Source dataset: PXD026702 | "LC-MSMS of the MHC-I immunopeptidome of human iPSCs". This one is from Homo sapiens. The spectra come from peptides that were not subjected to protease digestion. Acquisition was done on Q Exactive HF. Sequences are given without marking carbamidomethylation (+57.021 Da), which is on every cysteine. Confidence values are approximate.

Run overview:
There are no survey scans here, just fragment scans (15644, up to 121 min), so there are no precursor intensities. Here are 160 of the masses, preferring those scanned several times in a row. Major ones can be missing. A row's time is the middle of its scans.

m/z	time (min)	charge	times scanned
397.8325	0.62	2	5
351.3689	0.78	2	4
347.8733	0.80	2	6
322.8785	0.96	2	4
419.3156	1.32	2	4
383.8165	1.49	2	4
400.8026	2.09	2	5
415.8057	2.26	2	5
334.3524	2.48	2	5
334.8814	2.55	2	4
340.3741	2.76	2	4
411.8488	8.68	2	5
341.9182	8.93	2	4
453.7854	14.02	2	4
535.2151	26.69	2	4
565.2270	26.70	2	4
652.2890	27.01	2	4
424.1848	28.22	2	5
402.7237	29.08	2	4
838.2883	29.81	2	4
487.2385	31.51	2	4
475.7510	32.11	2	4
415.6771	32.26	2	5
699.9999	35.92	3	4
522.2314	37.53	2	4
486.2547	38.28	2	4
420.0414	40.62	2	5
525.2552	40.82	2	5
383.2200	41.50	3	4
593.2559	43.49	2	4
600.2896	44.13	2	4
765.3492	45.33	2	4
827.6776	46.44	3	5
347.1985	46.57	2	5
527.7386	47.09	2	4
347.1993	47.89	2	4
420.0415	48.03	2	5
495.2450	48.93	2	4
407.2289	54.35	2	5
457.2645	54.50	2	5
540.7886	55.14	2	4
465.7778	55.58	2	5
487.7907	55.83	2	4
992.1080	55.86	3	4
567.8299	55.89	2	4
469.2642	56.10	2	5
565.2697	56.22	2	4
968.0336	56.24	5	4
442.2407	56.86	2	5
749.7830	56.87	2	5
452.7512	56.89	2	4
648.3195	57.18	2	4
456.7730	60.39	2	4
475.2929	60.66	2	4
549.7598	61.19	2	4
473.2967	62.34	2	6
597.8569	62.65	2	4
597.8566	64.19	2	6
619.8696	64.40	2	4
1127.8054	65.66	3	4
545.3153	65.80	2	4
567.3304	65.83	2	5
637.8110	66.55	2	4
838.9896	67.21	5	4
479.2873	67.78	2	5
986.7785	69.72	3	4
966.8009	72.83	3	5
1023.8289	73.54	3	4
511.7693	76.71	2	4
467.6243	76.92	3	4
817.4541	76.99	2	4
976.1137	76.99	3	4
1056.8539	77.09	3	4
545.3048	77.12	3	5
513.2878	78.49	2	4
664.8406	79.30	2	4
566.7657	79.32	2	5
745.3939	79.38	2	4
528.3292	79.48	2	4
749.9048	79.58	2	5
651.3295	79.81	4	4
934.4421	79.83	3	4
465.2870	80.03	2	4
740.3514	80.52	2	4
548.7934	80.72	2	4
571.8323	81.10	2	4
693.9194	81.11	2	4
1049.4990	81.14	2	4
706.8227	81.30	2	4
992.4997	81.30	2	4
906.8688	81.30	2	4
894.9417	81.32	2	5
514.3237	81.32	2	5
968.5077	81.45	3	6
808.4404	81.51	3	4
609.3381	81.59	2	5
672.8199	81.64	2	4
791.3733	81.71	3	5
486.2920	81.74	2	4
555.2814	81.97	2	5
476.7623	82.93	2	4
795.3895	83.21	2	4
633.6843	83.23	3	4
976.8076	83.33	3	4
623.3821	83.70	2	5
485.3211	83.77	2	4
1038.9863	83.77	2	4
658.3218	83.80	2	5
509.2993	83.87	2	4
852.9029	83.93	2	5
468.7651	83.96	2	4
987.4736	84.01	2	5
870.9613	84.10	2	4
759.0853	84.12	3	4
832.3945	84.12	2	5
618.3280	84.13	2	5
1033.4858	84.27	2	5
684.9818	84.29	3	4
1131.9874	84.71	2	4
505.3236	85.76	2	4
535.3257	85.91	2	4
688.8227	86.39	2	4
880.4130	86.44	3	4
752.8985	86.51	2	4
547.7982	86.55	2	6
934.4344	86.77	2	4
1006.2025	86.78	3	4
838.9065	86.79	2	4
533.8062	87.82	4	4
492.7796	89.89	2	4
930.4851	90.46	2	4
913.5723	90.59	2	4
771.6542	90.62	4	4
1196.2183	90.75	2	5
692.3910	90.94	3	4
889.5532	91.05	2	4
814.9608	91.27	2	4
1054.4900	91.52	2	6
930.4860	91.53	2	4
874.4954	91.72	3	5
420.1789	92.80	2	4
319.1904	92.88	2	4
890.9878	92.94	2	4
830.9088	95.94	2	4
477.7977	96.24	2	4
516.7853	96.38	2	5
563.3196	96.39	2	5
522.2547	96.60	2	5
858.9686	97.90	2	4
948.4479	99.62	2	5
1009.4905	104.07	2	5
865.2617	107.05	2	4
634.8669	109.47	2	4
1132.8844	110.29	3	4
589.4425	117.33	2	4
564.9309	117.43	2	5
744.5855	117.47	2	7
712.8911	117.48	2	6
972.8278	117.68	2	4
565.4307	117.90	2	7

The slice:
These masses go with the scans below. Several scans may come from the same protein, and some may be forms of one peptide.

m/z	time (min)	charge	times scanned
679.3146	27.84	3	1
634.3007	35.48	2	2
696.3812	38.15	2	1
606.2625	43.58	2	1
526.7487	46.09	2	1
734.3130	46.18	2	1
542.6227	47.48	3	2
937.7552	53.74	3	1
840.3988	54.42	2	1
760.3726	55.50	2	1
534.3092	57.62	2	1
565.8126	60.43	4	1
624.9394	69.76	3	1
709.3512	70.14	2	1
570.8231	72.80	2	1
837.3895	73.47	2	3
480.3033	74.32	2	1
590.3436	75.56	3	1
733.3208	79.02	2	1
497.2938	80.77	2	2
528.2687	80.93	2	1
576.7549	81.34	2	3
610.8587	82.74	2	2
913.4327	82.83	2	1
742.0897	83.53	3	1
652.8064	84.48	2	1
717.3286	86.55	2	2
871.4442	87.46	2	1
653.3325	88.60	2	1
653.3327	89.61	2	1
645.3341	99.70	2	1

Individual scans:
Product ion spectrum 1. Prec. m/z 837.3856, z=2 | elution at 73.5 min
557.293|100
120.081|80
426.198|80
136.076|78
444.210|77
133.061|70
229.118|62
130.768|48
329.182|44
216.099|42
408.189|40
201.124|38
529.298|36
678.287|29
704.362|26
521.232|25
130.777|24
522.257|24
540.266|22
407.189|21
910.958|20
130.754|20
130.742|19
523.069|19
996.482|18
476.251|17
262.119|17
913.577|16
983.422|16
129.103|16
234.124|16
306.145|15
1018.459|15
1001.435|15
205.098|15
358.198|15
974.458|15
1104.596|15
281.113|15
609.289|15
ID: NFTNNSPSGVFTFGAN, good, 90%
Peak annotations: 120.081 is immonium F | 133.061 is y1 | 234.124 is a2 | 262.119 is b2 | 306.145 is TFG internal | 408.189 is y4 | 678.287 is b6 | 996.482 is y10 | 1001.435 is b10-NH3 | 1018.459 is b10

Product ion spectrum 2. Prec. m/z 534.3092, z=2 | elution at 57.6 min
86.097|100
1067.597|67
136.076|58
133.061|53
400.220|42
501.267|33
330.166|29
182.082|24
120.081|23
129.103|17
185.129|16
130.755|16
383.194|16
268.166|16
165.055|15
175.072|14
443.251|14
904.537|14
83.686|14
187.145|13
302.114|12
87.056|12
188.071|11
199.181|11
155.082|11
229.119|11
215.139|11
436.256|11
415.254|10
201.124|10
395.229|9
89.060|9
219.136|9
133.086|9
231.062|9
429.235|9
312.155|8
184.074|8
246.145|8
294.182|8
ID: IAAPTITPGLN, firm, 99%
Peak annotations: 86.097 is immonium L/I | 87.056 is immonium N | 133.061 is y1 | 185.129 is b2 | 229.119 is y2-NH3 | 246.145 is y2 | 268.166 is PGL internal | 383.194 is y4-NH3 | 400.220 is y4 | 436.256 is b5-H2O | 501.267 is y5

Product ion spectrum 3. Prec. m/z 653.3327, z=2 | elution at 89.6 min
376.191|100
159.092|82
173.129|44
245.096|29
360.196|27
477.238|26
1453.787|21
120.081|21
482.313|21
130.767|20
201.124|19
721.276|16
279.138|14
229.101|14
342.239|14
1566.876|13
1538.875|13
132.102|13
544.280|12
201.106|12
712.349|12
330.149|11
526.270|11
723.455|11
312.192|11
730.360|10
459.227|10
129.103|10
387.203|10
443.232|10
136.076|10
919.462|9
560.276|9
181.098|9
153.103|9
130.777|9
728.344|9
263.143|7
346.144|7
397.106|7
ID: TVWPTMITPM[+15.9949]L, good, 95%
Peak annotations: 132.102 is y1 | 159.092 is immonium W | 173.129 is a2 | 201.124 is b2 | 245.096 is PM[+15.9949] internal | 279.138 is y2 | 312.192 is y3-CH4SO | 330.149 is PTM internal | 346.144 is TPM[+15.9949] internal | 376.191 is y3 | 387.203 is b3 | 443.232 is PTMI internal | 459.227 is y4-H2O | 477.238 is y4 | 544.280 is PTMIT internal | 919.462 is y8

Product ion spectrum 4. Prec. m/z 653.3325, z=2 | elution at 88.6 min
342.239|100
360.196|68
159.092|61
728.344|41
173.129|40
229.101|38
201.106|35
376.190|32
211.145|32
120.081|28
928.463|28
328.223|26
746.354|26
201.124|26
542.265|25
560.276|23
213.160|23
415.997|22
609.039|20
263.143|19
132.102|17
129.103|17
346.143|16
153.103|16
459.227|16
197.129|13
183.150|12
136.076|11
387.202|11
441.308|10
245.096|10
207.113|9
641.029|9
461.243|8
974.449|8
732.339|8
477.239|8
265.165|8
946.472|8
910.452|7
The same precursor as scan 3. A modification may sit on another residue here, which would move the fragments between the two sites. Shared peaks include scan 3's b2, b3 and y1.
ID: TVWPTM[+15.9949]ITPML, firm, 99%
Peak annotations: 132.102 is y1 | 159.092 is immonium W | 173.129 is a2 | 201.124 is b2 | 263.143 is y2 | 346.143 is PTM[+15.9949] internal | 360.196 is y3 | 387.202 is b3 | 459.227 is PTM[+15.9949]I internal | 461.243 is y4 | 560.276 is PTM[+15.9949]IT internal | 732.339 is b6 | 928.463 is b8-H2O | 946.472 is b8

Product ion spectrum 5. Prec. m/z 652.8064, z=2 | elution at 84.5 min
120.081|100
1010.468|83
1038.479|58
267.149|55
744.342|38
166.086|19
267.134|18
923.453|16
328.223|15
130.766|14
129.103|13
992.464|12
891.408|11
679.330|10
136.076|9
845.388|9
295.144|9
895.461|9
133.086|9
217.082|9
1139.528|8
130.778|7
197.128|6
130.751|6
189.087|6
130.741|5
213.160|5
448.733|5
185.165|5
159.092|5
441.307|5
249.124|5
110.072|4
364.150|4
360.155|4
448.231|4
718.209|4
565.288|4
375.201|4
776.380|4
ID: FFGGRNPFDTF, firm, 99%
Peak annotations: 120.081 is immonium F | 166.086 is y1 | 189.087 is DT-CO internal | 217.082 is DT internal | 249.124 is y2-H2O | 267.134 is y2 | 267.149 is a2 | 295.144 is b2 | 360.155 is PFD internal | 364.150 is y3-H2O | 565.288 is b5 | 679.330 is b6 | 776.380 is b7 | 895.461 is a8 | 923.453 is b8 | 992.464 is y9-H2O | 1010.468 is y9 | 1038.479 is b9 | 1139.528 is b10

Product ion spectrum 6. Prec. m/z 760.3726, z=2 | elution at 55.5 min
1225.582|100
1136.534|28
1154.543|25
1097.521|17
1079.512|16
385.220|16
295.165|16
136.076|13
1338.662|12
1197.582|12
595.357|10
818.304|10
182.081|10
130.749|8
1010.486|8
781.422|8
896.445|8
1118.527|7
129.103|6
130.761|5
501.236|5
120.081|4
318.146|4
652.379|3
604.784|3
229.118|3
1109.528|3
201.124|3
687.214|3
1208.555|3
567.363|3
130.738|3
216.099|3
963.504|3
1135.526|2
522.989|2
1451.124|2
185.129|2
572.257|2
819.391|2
ID: RVEPLGEDNSGALY, firm, 99%
Peak annotations: 136.076 is immonium Y | 182.081 is y1 | 185.129 is AL internal | 201.124 is VE-CO internal | 216.099 is SGA internal | 229.118 is VE internal | 295.165 is y2 | 385.220 is b3 | 567.363 is a5 | 595.357 is b5 | 604.784 is b12-NH3^2 | 652.379 is b6 | 781.422 is b7 | 896.445 is b8 | 1010.486 is b9 | 1079.512 is b10-H2O | 1097.521 is b10 | 1135.526 is y11 | 1136.534 is b11-H2O | 1154.543 is b11 | 1197.582 is a12 | 1208.555 is b12-NH3 | 1225.582 is b12 | 1338.662 is b13

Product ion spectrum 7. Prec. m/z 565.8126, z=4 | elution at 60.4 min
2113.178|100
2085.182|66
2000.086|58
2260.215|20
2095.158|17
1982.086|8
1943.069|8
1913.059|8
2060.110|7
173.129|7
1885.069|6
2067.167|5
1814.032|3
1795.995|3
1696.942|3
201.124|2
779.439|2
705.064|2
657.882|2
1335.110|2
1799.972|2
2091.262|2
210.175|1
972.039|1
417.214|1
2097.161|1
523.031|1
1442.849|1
ID: SLLEERFRVAIKDKQEGIE, good, 90%
Peak annotations: 173.129 is a2 | 201.124 is b2 | 657.882 is b11^2 | 705.064 is b18^3 | 779.439 is b13^2 | 972.039 is b16^2 | 1442.849 is b12 | 1799.972 is y15-H2O | 1814.032 is b15 | 1943.069 is b16 | 1982.086 is b17-H2O | 2000.086 is b17 | 2060.110 is y17 | 2085.182 is a18 | 2095.158 is b18-H2O | 2113.178 is b18

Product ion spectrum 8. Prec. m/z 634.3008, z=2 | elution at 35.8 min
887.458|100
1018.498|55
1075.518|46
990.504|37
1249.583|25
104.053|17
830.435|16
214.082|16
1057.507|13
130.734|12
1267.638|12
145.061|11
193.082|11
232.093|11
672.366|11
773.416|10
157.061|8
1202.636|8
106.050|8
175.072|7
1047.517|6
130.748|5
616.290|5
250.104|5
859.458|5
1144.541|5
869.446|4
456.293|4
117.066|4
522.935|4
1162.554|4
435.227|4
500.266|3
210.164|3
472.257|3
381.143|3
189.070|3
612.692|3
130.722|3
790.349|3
ID: VRLSSETGGMGSS, firm, 99%
Peak annotations: 104.053 is immonium M | 106.050 is y1 | 117.066 is GS-CO internal | 145.061 is GS internal | 175.072 is y2-H2O | 189.070 is GM internal | 193.082 is y2 | 232.093 is y3-H2O | 250.104 is y3 | 381.143 is y4 | 435.227 is b9-H2O^2 | 456.293 is b4 | 672.366 is b6 | 773.416 is b7 | 830.435 is b8 | 859.458 is a9 | 869.446 is b9-H2O | 887.458 is b9 | 990.504 is a10 | 1018.498 is b10 | 1057.507 is b11-H2O | 1075.518 is b11 | 1144.541 is b12-H2O | 1162.554 is b12

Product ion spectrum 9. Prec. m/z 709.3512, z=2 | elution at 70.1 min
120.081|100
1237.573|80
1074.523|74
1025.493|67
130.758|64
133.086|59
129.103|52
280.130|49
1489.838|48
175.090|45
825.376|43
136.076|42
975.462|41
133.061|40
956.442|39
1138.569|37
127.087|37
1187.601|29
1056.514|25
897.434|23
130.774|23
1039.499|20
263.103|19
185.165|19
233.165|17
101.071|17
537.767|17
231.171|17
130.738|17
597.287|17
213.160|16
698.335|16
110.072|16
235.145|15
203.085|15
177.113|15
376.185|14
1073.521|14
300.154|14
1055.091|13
ID: VPDDGLTAQQLFN, firm, 99%
Peak annotations: 101.071 is immonium Q | 120.081 is immonium F | 133.061 is y1 | 263.103 is y2-NH3 | 280.130 is y2 | 376.185 is y3-NH3 | 597.287 is b6 | 698.335 is b7 | 897.434 is b9 | 1025.493 is b10 | 1138.569 is b11

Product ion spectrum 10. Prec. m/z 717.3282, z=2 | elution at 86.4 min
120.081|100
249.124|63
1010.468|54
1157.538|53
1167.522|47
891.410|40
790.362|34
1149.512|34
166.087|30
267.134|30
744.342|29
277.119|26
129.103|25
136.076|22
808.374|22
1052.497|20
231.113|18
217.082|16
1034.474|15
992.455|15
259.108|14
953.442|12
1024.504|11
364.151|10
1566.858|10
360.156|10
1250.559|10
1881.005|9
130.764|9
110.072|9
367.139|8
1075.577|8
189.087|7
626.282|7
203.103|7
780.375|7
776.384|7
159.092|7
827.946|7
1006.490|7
Relative to scan 5, this peptide measures about 129.04 Da heavier. Shared peaks include scan 5's y1, y2 and y9. Moved by the same mass: that scan's b6 to 808.374 (b7 here), b8 to 1052.497 (b9 here), b9 to 1167.522 (b10 here).
ID: EFFGGRNPFDTF, firm, 99%
Peak annotations: 120.081 is immonium F | 166.087 is y1 | 189.087 is DT-CO internal | 217.082 is DT internal | 249.124 is a2 | 259.108 is b2-H2O | 267.134 is y2 | 277.119 is b2 | 360.156 is PFD internal | 364.151 is y3-H2O | 626.282 is y5 | 780.375 is a7 | 790.362 is b7-H2O | 808.374 is b7 | 953.442 is y8 | 992.455 is y9-H2O | 1010.468 is y9 | 1024.504 is a9 | 1052.497 is b9 | 1149.512 is b10-H2O | 1157.538 is y10 | 1167.522 is b10 | 1250.559 is b11-H2O

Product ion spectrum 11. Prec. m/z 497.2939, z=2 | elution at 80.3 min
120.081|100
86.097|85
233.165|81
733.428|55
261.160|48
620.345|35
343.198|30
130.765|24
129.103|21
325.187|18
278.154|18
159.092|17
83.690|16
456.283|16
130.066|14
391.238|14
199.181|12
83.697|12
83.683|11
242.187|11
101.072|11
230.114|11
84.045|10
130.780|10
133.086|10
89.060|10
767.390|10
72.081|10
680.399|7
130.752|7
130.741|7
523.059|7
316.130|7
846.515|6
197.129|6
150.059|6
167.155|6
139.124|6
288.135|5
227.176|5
ID: FLITQLKM, firm, 99%
Peak annotations: 84.045 is immonium Q-NH3 | 86.097 is immonium L/I | 101.072 is immonium Q | 120.081 is immonium F | 150.059 is y1 | 199.181 is LI-CO internal | 227.176 is LI internal | 230.114 is TQ internal | 233.165 is a2 | 242.187 is LK internal | 261.160 is b2 | 278.154 is y2 | 325.187 is ITQ-H2O internal | 343.198 is ITQ internal | 391.238 is y3 | 456.283 is LITQ internal | 620.345 is y5 | 733.428 is y6 | 846.515 is y7

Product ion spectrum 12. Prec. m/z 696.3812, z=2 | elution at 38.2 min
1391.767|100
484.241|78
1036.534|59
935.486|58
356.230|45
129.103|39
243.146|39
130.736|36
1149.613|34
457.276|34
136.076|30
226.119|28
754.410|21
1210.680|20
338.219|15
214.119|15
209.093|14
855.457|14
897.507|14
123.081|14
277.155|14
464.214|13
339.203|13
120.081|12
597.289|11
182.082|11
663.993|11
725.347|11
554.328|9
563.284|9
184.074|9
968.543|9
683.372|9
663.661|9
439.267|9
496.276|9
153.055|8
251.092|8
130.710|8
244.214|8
ID: NKITPIQSKEAY, firm, 99%
Peak annotations: 136.076 is immonium Y | 182.082 is y1 | 226.119 is b2-NH3 | 243.146 is b2 | 338.219 is b3-H2O | 339.203 is b3-NH3 | 356.230 is b3 | 439.267 is b4-H2O | 457.276 is b4 | 554.328 is b5 | 597.289 is y5 | 683.372 is PIQSKE internal | 725.347 is y6 | 935.486 is y8 | 1036.534 is y9 | 1149.613 is y10 | 1210.680 is b11

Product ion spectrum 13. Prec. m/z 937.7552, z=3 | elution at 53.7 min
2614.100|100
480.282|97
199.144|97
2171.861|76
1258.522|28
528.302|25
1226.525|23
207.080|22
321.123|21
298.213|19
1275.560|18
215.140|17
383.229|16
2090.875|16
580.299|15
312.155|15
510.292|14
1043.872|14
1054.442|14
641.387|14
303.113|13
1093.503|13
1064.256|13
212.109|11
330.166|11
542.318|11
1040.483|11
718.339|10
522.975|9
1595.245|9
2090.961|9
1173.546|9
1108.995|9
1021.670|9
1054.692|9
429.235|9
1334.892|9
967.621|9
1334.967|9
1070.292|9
ID: no peptide assigned

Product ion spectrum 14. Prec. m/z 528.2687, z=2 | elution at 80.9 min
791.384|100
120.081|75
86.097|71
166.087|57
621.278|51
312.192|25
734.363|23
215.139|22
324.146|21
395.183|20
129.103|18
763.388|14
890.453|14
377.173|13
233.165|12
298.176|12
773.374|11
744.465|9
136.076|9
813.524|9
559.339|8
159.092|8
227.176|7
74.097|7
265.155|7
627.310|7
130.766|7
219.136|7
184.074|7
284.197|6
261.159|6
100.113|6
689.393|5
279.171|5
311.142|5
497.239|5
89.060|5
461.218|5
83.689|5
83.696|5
ID: HWAPELGVF, good, 95%
Peak annotations: 86.097 is immonium L/I | 120.081 is immonium F | 159.092 is immonium W | 166.087 is y1 | 265.155 is y2 | 311.142 is b5^2 | 324.146 is b2 | 377.173 is b3-H2O | 395.183 is b3 | 621.278 is b5 | 734.363 is b6 | 763.388 is a7 | 773.374 is b7-H2O | 791.384 is b7 | 890.453 is b8

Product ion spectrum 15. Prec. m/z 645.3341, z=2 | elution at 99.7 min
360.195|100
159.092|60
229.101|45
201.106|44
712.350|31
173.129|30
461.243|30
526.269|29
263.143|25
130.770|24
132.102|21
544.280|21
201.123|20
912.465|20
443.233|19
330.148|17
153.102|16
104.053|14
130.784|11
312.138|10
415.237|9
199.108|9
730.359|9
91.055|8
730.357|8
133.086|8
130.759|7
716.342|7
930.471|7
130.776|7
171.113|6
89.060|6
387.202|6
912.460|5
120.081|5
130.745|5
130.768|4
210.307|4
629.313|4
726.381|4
Relative to scan 4, the neutral mass is about 16.00 Da lighter. The peaks in common include that scan's b2, b3, y1, y2, y3 and y4. Shifted by that mass: scan 4's b6 to 716.342, b8 to 930.471.
ID: TVWPTMITPML, firm, 99%
Peak annotations: 104.053 is immonium M | 132.102 is y1 | 159.092 is immonium W | 171.113 is PT-CO internal | 173.129 is a2 | 199.108 is PT internal | 201.106 is PM-CO internal | 201.123 is b2 | 229.101 is PM internal | 263.143 is y2 | 312.138 is PTM-H2O internal | 330.148 is PTM internal | 360.195 is y3 | 387.202 is b3 | 443.233 is y4-H2O | 461.243 is y4 | 544.280 is PTMIT internal | 716.342 is b6 | 912.465 is b8-H2O | 930.471 is b8

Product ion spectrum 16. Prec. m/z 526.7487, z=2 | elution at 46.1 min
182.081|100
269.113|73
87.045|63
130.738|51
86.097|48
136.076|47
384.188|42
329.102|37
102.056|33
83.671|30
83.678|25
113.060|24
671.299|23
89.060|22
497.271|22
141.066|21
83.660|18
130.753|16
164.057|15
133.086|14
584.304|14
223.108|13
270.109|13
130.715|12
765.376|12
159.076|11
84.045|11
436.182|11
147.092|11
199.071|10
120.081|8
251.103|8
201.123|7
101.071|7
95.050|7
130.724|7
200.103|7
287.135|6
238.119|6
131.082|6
ID: ASEPSAQLSY, good, 95%
Peak annotations: 84.045 is immonium E-H2O | 86.097 is immonium L/I | 101.071 is immonium Q | 102.056 is immonium E | 131.082 is a2 | 136.076 is immonium Y | 141.066 is b2-H2O | 159.076 is b2 | 182.081 is y1 | 251.103 is y2-H2O | 269.113 is y2 | 270.109 is b3-H2O | 287.135 is SAQ internal | 384.188 is PSAQ internal | 497.271 is PSAQL internal | 584.304 is PSAQLS internal | 671.299 is b7 | 765.376 is y7

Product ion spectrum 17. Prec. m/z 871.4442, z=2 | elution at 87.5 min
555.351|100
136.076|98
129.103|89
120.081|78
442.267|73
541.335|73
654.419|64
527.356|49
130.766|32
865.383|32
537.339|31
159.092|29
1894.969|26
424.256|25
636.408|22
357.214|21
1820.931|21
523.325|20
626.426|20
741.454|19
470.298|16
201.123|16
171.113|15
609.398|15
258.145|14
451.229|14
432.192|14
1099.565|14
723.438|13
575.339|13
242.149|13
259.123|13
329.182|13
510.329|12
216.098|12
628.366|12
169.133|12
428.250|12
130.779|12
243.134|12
ID: PAAALLCALCCGLLAPA, fair, 70%; else SQILIGM[+15.9949]GSSTVLFCL, speculative, 10%
Peak annotations (best match): 258.145 is y3 | 424.256 is b5 | 537.339 is b6 | 541.335 is y6

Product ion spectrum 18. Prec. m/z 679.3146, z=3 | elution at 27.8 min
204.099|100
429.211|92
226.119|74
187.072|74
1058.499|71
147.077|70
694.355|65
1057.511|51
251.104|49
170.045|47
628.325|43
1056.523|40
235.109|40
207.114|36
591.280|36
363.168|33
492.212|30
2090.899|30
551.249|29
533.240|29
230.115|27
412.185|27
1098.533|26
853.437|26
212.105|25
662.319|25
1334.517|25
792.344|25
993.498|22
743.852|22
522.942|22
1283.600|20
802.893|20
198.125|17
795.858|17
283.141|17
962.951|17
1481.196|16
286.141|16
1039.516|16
ID: YAQTSPQGM[+15.9949]PQHPPAPQGQ, good, 90%
Peak annotations: 147.077 is y1 | 187.072 is y2-NH3 | 198.125 is PQ-CO internal | 204.099 is y2 | 207.114 is a2 | 212.105 is QT-H2O internal | 226.119 is PQ internal | 230.115 is QT internal | 235.109 is b2 | 283.141 is PQG internal | 286.141 is TSP internal | 363.168 is b3 | 412.185 is y4-NH3 | 429.211 is y4 | 533.240 is b5-H2O | 551.249 is b5 | 628.325 is PQHPPA internal | 694.355 is y7 | 795.858 is b15-NH3^2 | 1056.523 is y10

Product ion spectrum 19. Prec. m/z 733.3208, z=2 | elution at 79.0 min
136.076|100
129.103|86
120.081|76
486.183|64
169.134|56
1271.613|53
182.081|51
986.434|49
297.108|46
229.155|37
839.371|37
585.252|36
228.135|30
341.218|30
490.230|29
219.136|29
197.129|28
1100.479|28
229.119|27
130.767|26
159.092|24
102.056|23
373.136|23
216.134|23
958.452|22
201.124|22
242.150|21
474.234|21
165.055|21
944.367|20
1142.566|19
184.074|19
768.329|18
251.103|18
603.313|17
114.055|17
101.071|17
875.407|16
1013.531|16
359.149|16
ID: [+42.0106]-AEQDVENDLLDY, good, 90%
Peak annotations: 101.071 is immonium Q | 102.056 is immonium E | 114.055 is b1 | 136.076 is immonium Y | 182.081 is y1 | 297.108 is y2 | 373.136 is EQD internal | 486.183 is b4 | 585.252 is b5

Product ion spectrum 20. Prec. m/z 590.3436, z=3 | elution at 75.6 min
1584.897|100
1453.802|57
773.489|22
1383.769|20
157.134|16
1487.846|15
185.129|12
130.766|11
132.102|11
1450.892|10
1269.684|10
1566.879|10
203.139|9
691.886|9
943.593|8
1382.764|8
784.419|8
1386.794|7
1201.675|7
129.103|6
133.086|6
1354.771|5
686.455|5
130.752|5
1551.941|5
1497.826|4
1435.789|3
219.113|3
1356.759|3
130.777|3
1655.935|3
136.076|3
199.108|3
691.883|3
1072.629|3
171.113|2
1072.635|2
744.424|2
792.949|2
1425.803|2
ID: LAPTGKEEGLSTRLLAL, firm, 99%
Peak annotations: 132.102 is y1 | 157.134 is a2 | 171.113 is GL internal | 185.129 is b2 | 199.108 is PT internal | 203.139 is y2 | 686.455 is y6 | 744.424 is y14^2 | 773.489 is y7 | 792.949 is y15^2 | 943.593 is y9 | 1072.635 is y10 | 1201.675 is y11 | 1386.794 is y13 | 1425.803 is a14 | 1435.789 is b14-H2O | 1453.802 is b14 | 1487.846 is y14 | 1566.879 is b15 | 1584.897 is y15 | 1655.935 is y16

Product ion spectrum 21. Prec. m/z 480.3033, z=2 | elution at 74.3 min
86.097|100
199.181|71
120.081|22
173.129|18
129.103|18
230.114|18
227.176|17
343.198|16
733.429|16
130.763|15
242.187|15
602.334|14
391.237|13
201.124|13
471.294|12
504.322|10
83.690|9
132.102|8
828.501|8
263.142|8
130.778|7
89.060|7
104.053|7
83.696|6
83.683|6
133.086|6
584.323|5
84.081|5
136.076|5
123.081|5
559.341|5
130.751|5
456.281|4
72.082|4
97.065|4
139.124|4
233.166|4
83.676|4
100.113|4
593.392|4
ID: LITQLKML, firm, 99%
Peak annotations: 84.081 is immonium K-NH3 | 86.097 is immonium L/I | 104.053 is immonium M | 132.102 is y1 | 199.181 is a2 | 227.176 is b2 | 230.114 is TQ internal | 242.187 is LK internal | 263.142 is y2 | 343.198 is ITQ internal | 391.237 is y3 | 456.281 is b4 | 471.294 is parent-H2O^2 | 504.322 is y4 | 733.429 is y6 | 828.501 is b7

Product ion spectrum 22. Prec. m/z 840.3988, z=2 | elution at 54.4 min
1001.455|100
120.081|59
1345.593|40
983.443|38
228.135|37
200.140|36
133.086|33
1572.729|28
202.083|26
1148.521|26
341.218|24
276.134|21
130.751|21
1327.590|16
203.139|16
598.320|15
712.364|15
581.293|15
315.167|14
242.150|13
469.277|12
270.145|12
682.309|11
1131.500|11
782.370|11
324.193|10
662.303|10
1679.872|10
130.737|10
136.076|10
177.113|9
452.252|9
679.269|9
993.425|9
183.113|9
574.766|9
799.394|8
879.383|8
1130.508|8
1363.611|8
ID: QVLQENSSDFQSNIA, firm, 99%
Peak annotations: 120.081 is immonium F | 200.140 is a2 | 202.083 is NS internal | 203.139 is y2 | 228.135 is b2 | 242.150 is LQ internal | 276.134 is FQ internal | 315.167 is SNI internal | 324.193 is b3-NH3 | 341.218 is b3 | 452.252 is b4-NH3 | 469.277 is b4 | 581.293 is b5-NH3 | 598.320 is b5 | 712.364 is b6 | 782.370 is b7-NH3 | 799.394 is b7 | 983.443 is b9-H2O | 1001.455 is b9 | 1130.508 is b10-H2O | 1131.500 is b10-NH3 | 1148.521 is b10 | 1345.593 is b12-H2O | 1363.611 is b12 | 1572.729 is b14-H2O

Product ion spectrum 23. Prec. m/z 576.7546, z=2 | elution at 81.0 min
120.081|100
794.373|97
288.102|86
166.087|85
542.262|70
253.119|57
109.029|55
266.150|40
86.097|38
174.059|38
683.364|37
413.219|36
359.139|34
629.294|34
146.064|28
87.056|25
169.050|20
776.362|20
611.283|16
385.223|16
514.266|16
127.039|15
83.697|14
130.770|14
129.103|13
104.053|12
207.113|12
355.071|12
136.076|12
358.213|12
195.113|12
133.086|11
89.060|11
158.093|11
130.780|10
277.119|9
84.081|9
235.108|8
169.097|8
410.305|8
ID: [+42.0106]-MNAPPAFESF, firm, 99%
Peak annotations: 87.056 is immonium N | 104.053 is immonium M | 120.081 is immonium F | 146.064 is a1 | 166.087 is y1 | 169.097 is AP internal | 174.059 is b1 | 195.113 is PP internal | 235.108 is y2-H2O | 253.119 is y2 | 266.150 is APP internal | 277.119 is FE internal | 288.102 is b2 | 359.139 is b3 | 413.219 is PPAF internal | 542.262 is PPAFE internal | 629.294 is PPAFES internal | 776.362 is y7-H2O | 794.373 is y7

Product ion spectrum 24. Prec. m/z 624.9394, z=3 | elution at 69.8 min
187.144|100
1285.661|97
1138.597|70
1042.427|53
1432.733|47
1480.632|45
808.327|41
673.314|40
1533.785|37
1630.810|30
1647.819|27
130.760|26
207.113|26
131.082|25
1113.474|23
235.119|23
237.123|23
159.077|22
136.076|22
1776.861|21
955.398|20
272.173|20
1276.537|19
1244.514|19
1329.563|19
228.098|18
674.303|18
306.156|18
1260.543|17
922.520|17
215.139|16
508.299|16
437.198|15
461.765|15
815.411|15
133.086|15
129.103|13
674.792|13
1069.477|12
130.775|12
ID: GTSFSYTFHGDPHAMFA, good, 90%
Peak annotations: 131.082 is a2 | 136.076 is immonium Y | 159.077 is b2 | 228.098 is b3-H2O | 237.123 is y2 | 673.314 is y6 | 1480.632 is y13

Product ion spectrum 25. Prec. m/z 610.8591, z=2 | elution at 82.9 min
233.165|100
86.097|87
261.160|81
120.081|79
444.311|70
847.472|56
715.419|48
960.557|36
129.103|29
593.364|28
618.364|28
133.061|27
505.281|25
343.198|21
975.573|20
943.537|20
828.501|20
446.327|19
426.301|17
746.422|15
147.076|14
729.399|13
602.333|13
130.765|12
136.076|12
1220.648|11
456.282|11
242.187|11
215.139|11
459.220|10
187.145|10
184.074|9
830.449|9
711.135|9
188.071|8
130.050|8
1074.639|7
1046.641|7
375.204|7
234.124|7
Relative to scan 11, this peptide measures about 227.13 Da heavier. Shared peaks include scan 11's b2. Moved by the same mass: scan 11's y2 to 505.281 (y4 here), y3 to 618.364 (y5 here), y5 to 847.472 (y7 here), y6 to 960.557 (y8 here).
ID: FLITQLKMLN, firm, 99%
Peak annotations: 86.097 is immonium L/I | 120.081 is immonium F | 133.061 is y1 | 187.145 is IT-CO internal | 215.139 is IT internal | 233.165 is a2 | 242.187 is LK internal | 261.160 is b2 | 343.198 is ITQ internal | 456.282 is LITQ internal | 505.281 is y4 | 618.364 is y5 | 729.399 is y6-NH3 | 746.422 is y6 | 830.449 is y7-NH3 | 847.472 is y7 | 943.537 is y8-NH3 | 960.557 is y8 | 975.573 is b8

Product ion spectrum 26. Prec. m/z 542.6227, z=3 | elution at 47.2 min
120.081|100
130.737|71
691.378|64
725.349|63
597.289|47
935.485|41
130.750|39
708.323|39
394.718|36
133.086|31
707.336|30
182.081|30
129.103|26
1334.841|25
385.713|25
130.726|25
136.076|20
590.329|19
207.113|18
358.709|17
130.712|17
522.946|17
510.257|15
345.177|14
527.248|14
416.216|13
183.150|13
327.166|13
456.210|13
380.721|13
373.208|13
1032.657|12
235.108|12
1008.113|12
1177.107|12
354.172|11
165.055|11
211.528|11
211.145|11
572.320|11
Compared with scan 12, this peptide measures about 234.10 Da heavier. Shared peaks include that scan's y1, y5, y6 and y8. Shifted by that mass: that scan's b3 to 590.329 (b5 here), b4 to 691.378 (b6 here).
ID: FSNKITPIQSKEAY, firm, 99%
Peak annotations: 120.081 is immonium F | 136.076 is immonium Y | 182.081 is y1 | 183.150 is PI-CO internal | 207.113 is a2 | 211.145 is PI internal | 235.108 is b2 | 327.166 is SKE-H2O internal | 345.177 is SKE internal | 354.172 is y6-H2O^2 | 385.713 is b7-H2O^2 | 394.718 is b7^2 | 416.216 is SKEA internal | 510.257 is y4 | 572.320 is b5-H2O | 590.329 is b5 | 597.289 is y5 | 691.378 is b6 | 707.336 is y6-H2O | 708.323 is y6-NH3 | 725.349 is y6 | 935.485 is y8

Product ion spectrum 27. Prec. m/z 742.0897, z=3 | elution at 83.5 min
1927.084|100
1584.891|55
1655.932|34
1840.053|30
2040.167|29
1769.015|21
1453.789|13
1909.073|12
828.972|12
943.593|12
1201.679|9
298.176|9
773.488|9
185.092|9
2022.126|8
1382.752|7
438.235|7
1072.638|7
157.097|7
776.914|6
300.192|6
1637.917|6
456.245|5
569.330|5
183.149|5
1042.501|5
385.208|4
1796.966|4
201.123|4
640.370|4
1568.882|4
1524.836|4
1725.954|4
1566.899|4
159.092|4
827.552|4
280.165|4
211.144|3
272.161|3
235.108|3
Against scan 20, this peptide measures about 455.24 Da heavier. Shared peaks include scan 20's y7, y9, y10, y11, y15 and y16. Shifted by that mass: that scan's b2 to 640.370 (b7 here), b15 to 2022.126 (b20 here).
ID: SPISALAPTGKEEGLSTRLLAL, firm, 99%
Peak annotations: 157.097 is a2 | 183.149 is PI-CO internal | 185.092 is b2 | 201.123 is IS internal | 211.144 is PI internal | 272.161 is ISA internal | 280.165 is b3-H2O | 298.176 is b3 | 385.208 is b4 | 438.235 is b5-H2O | 456.245 is b5 | 569.330 is b6 | 640.370 is b7 | 773.488 is y7 | 943.593 is y9 | 1072.638 is y10 | 1201.679 is y11 | 1584.891 is y15 | 1637.917 is y16-H2O | 1655.932 is y16 | 1769.015 is y17 | 1840.053 is y18 | 1927.084 is y19 | 2022.126 is b20 | 2040.167 is y20

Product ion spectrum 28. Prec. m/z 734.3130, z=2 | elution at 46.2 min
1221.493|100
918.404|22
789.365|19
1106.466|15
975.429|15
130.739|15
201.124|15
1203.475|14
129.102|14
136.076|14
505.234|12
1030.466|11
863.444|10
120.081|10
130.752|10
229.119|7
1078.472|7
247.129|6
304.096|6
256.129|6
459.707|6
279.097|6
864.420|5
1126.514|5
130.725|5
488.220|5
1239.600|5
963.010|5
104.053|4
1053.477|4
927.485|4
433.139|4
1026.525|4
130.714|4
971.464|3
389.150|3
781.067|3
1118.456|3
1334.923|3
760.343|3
ID: FGQRNGEEGMDID, good, 90%
Peak annotations: 104.053 is immonium M | 120.081 is immonium F | 229.119 is y2-H2O | 247.129 is y2 | 304.096 is GMD internal | 433.139 is EGMD internal | 459.707 is b8^2 | 488.220 is b9^2 | 789.365 is b7 | 918.404 is b8 | 975.429 is b9 | 1078.472 is a10 | 1106.466 is b10 | 1203.475 is b11-H2O | 1221.493 is b11

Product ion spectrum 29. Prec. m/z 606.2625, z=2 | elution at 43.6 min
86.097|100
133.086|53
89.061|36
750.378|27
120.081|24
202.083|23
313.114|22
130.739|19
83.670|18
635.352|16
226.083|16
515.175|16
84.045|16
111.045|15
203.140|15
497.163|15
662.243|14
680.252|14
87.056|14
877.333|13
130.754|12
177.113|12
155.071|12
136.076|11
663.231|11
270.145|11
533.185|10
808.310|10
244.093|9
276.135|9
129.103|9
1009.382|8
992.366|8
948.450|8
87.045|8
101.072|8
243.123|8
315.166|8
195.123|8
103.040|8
Compared with scan 22, this peptide measures about 468.27 Da lighter. The peaks in common include that scan's y2. Moved by the same mass: that scan's b6 to 244.093 (b2 here), b9 to 533.185 (b5 here), b10 to 680.252 (b6 here).
ID: ENSSDFQSNIA, firm, 99%
Peak annotations: 84.045 is immonium E-H2O | 86.097 is immonium L/I | 87.056 is immonium N | 101.072 is immonium Q | 120.081 is immonium F | 202.083 is NS internal | 203.140 is y2 | 226.083 is b2-H2O | 244.093 is b2 | 276.135 is FQ internal | 313.114 is b3-H2O | 315.166 is SNI internal | 515.175 is b5-H2O | 533.185 is b5 | 662.243 is b6-H2O | 663.231 is b6-NH3 | 680.252 is b6 | 808.310 is b7 | 877.333 is b8-H2O | 992.366 is b9-NH3 | 1009.382 is b9

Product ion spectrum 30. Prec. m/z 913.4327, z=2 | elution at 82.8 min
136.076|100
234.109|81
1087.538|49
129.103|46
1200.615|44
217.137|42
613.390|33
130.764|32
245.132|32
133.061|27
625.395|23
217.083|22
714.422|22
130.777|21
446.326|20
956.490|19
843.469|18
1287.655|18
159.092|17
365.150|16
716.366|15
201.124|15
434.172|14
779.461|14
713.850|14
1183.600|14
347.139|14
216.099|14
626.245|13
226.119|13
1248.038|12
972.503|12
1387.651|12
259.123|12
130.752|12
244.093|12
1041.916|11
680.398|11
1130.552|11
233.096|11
ID: MIIDKLEEDISSSMTN, firm, 99%
Peak annotations: 133.061 is y1 | 201.124 is IS internal | 216.099 is y2-H2O | 217.083 is y2-NH3 | 217.137 is a2 | 233.096 is MT internal | 234.109 is y2 | 245.132 is b2 | 347.139 is y3-H2O | 365.150 is y3 | 434.172 is y4-H2O | 626.245 is y6 | 714.422 is b6 | 843.469 is b7 | 972.503 is b8 | 1087.538 is b9 | 1183.600 is b10-NH3 | 1200.615 is b10 | 1287.655 is b11

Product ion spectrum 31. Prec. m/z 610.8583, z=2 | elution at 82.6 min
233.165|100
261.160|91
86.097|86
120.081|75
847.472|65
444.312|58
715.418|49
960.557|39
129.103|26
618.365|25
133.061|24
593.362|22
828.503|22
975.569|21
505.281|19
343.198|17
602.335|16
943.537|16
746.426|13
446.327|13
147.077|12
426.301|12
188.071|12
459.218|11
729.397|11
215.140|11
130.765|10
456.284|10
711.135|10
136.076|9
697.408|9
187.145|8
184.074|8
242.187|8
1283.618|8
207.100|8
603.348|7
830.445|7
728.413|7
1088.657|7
Same precursor as scan 25 and at about the same time. The peaks in common include that scan's b2, b8, y1, y4, y5, y6, y7 and y8.
ID: FLITQLKMLN, firm, 99%
Peak annotations: 86.097 is immonium L/I | 120.081 is immonium F | 133.061 is y1 | 187.145 is IT-CO internal | 215.140 is IT internal | 233.165 is a2 | 242.187 is LK internal | 261.160 is b2 | 343.198 is ITQ internal | 456.284 is LITQ internal | 505.281 is y4 | 603.348 is b5 | 618.365 is y5 | 729.397 is y6-NH3 | 746.426 is y6 | 830.445 is y7-NH3 | 847.472 is y7 | 943.537 is y8-NH3 | 960.557 is y8 | 975.569 is b8 | 1088.657 is b9

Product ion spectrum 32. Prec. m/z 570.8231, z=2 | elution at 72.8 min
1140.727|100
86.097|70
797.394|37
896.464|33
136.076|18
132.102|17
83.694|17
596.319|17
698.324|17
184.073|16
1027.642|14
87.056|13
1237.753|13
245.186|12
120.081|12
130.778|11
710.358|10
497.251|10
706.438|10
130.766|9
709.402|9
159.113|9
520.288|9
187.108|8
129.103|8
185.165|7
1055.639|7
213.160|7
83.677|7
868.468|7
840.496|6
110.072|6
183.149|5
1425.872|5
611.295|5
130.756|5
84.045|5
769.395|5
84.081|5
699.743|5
ID: VSNPYHVVIL, firm, 99%
Peak annotations: 86.097 is immonium L/I | 87.056 is immonium N | 110.072 is immonium H | 132.102 is y1 | 136.076 is immonium Y | 159.113 is a2 | 187.108 is b2 | 245.186 is y2 | 497.251 is PYHV internal | 596.319 is PYHVV internal | 698.324 is b6 | 709.402 is PYHVVI internal | 769.395 is a7 | 797.394 is b7 | 840.496 is y7 | 868.468 is a8 | 896.464 is b8

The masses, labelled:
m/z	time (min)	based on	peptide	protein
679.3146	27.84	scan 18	YAQTSPQGM[+15.9949]PQHPPAPQGQ	FUBP1
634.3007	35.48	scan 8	VRLSSETGGMGSS	PCBP2
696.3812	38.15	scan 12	NKITPIQSKEAY	AK4
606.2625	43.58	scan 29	ENSSDFQSNIA	HNRNPH1
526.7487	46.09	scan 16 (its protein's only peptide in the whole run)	ASEPSAQLSY	EXOC4 (rests on one peptide)
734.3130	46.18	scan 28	FGQRNGEEGMDID	DNAJB1
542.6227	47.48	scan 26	FSNKITPIQSKEAY	AK4
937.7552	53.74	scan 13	unassigned	-
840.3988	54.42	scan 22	QVLQENSSDFQSNIA	HNRNPH1
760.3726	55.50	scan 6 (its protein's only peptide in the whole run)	RVEPLGEDNSGALY	CECR2 (rests on one peptide)
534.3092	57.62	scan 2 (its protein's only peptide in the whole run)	IAAPTITPGLN	CASK (rests on one peptide)
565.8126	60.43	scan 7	SLLEERFRVAIKDKQEGIE	POLR2J
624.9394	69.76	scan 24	GTSFSYTFHGDPHAMFA	DNAJB1
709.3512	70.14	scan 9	VPDDGLTAQQLFN	IMPDH2
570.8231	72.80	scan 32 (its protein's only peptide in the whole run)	VSNPYHVVIL	LSR (rests on one peptide)
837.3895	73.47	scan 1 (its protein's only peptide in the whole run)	NFTNNSPSGVFTFGAN	NUP153 (rests on one peptide)
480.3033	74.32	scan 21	LITQLKML	MT-ATP8
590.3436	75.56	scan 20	LAPTGKEEGLSTRLLAL	VAPB
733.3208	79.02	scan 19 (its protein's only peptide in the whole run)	[+42.0106]-AEQDVENDLLDY	DDX39A (rests on one peptide)
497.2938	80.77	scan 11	FLITQLKM	MT-ATP8
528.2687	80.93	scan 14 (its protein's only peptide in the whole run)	HWAPELGVF	MOGS (rests on one peptide)
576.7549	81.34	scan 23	[+42.0106]-MNAPPAFESF	POLR2J (or a close relative)
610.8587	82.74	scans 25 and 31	FLITQLKMLN	MT-ATP8
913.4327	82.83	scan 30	MIIDKLEEDISSSMTN	PCBP2
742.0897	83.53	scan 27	SPISALAPTGKEEGLSTRLLAL	VAPB
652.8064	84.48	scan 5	FFGGRNPFDTF	DNAJB1
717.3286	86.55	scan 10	EFFGGRNPFDTF	DNAJB1
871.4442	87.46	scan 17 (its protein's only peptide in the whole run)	PAAALLCALCCGLLAPA (uncertain)	METRN, if the peptide is right (rests on one peptide)
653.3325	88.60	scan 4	TVWPTM[+15.9949]ITPML	MT-ATP8
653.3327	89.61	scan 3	TVWPTMITPM[+15.9949]L	MT-ATP8
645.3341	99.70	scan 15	TVWPTMITPML	MT-ATP8

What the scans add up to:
- Scans 3, 4, 11, 15, 21, 25 and 31: 4 peptides of ATP synthase F(0) complex subunit 8 (MT-ATP8, P03928). These scans cover residues 7-17 and 21-30 of its 68 residues.
- Scans 5, 10, 24 and 28: 4 peptides of DnaJ homolog subfamily B member 1 (DNAJB1, P25685). These scans cover residues 87-128 of its 340 residues.
- Scans 7 and 23: 2 peptides of DNA-directed RNA polymerase II subunit RPB11-a (POLR2J, P52435). These scans cover residues 1-10 and 99-117 of its 117 residues. 1 of the peptides could also come from a close relative.
- Scans 8 and 30: 2 peptides of Poly(rC)-binding protein 2 (PCBP2, Q15366). These scans cover residues 74-89 and 353-365 of its 365 residues.
- Scans 12 and 26: 2 peptides of Adenylate kinase 4, mitochondrial (AK4, P27144). These scans cover residues 210-223 of its 223 residues.
- Scans 20 and 27: 2 peptides of Vesicle-associated membrane protein-associated protein B/C (VAPB, O95292). These scans cover residues 206-227 of its 243 residues.
- Scans 22 and 29: 2 peptides of Heterogeneous nuclear ribonucleoprotein H (HNRNPH1, P31943). These scans cover residues 435-449 of its 449 residues.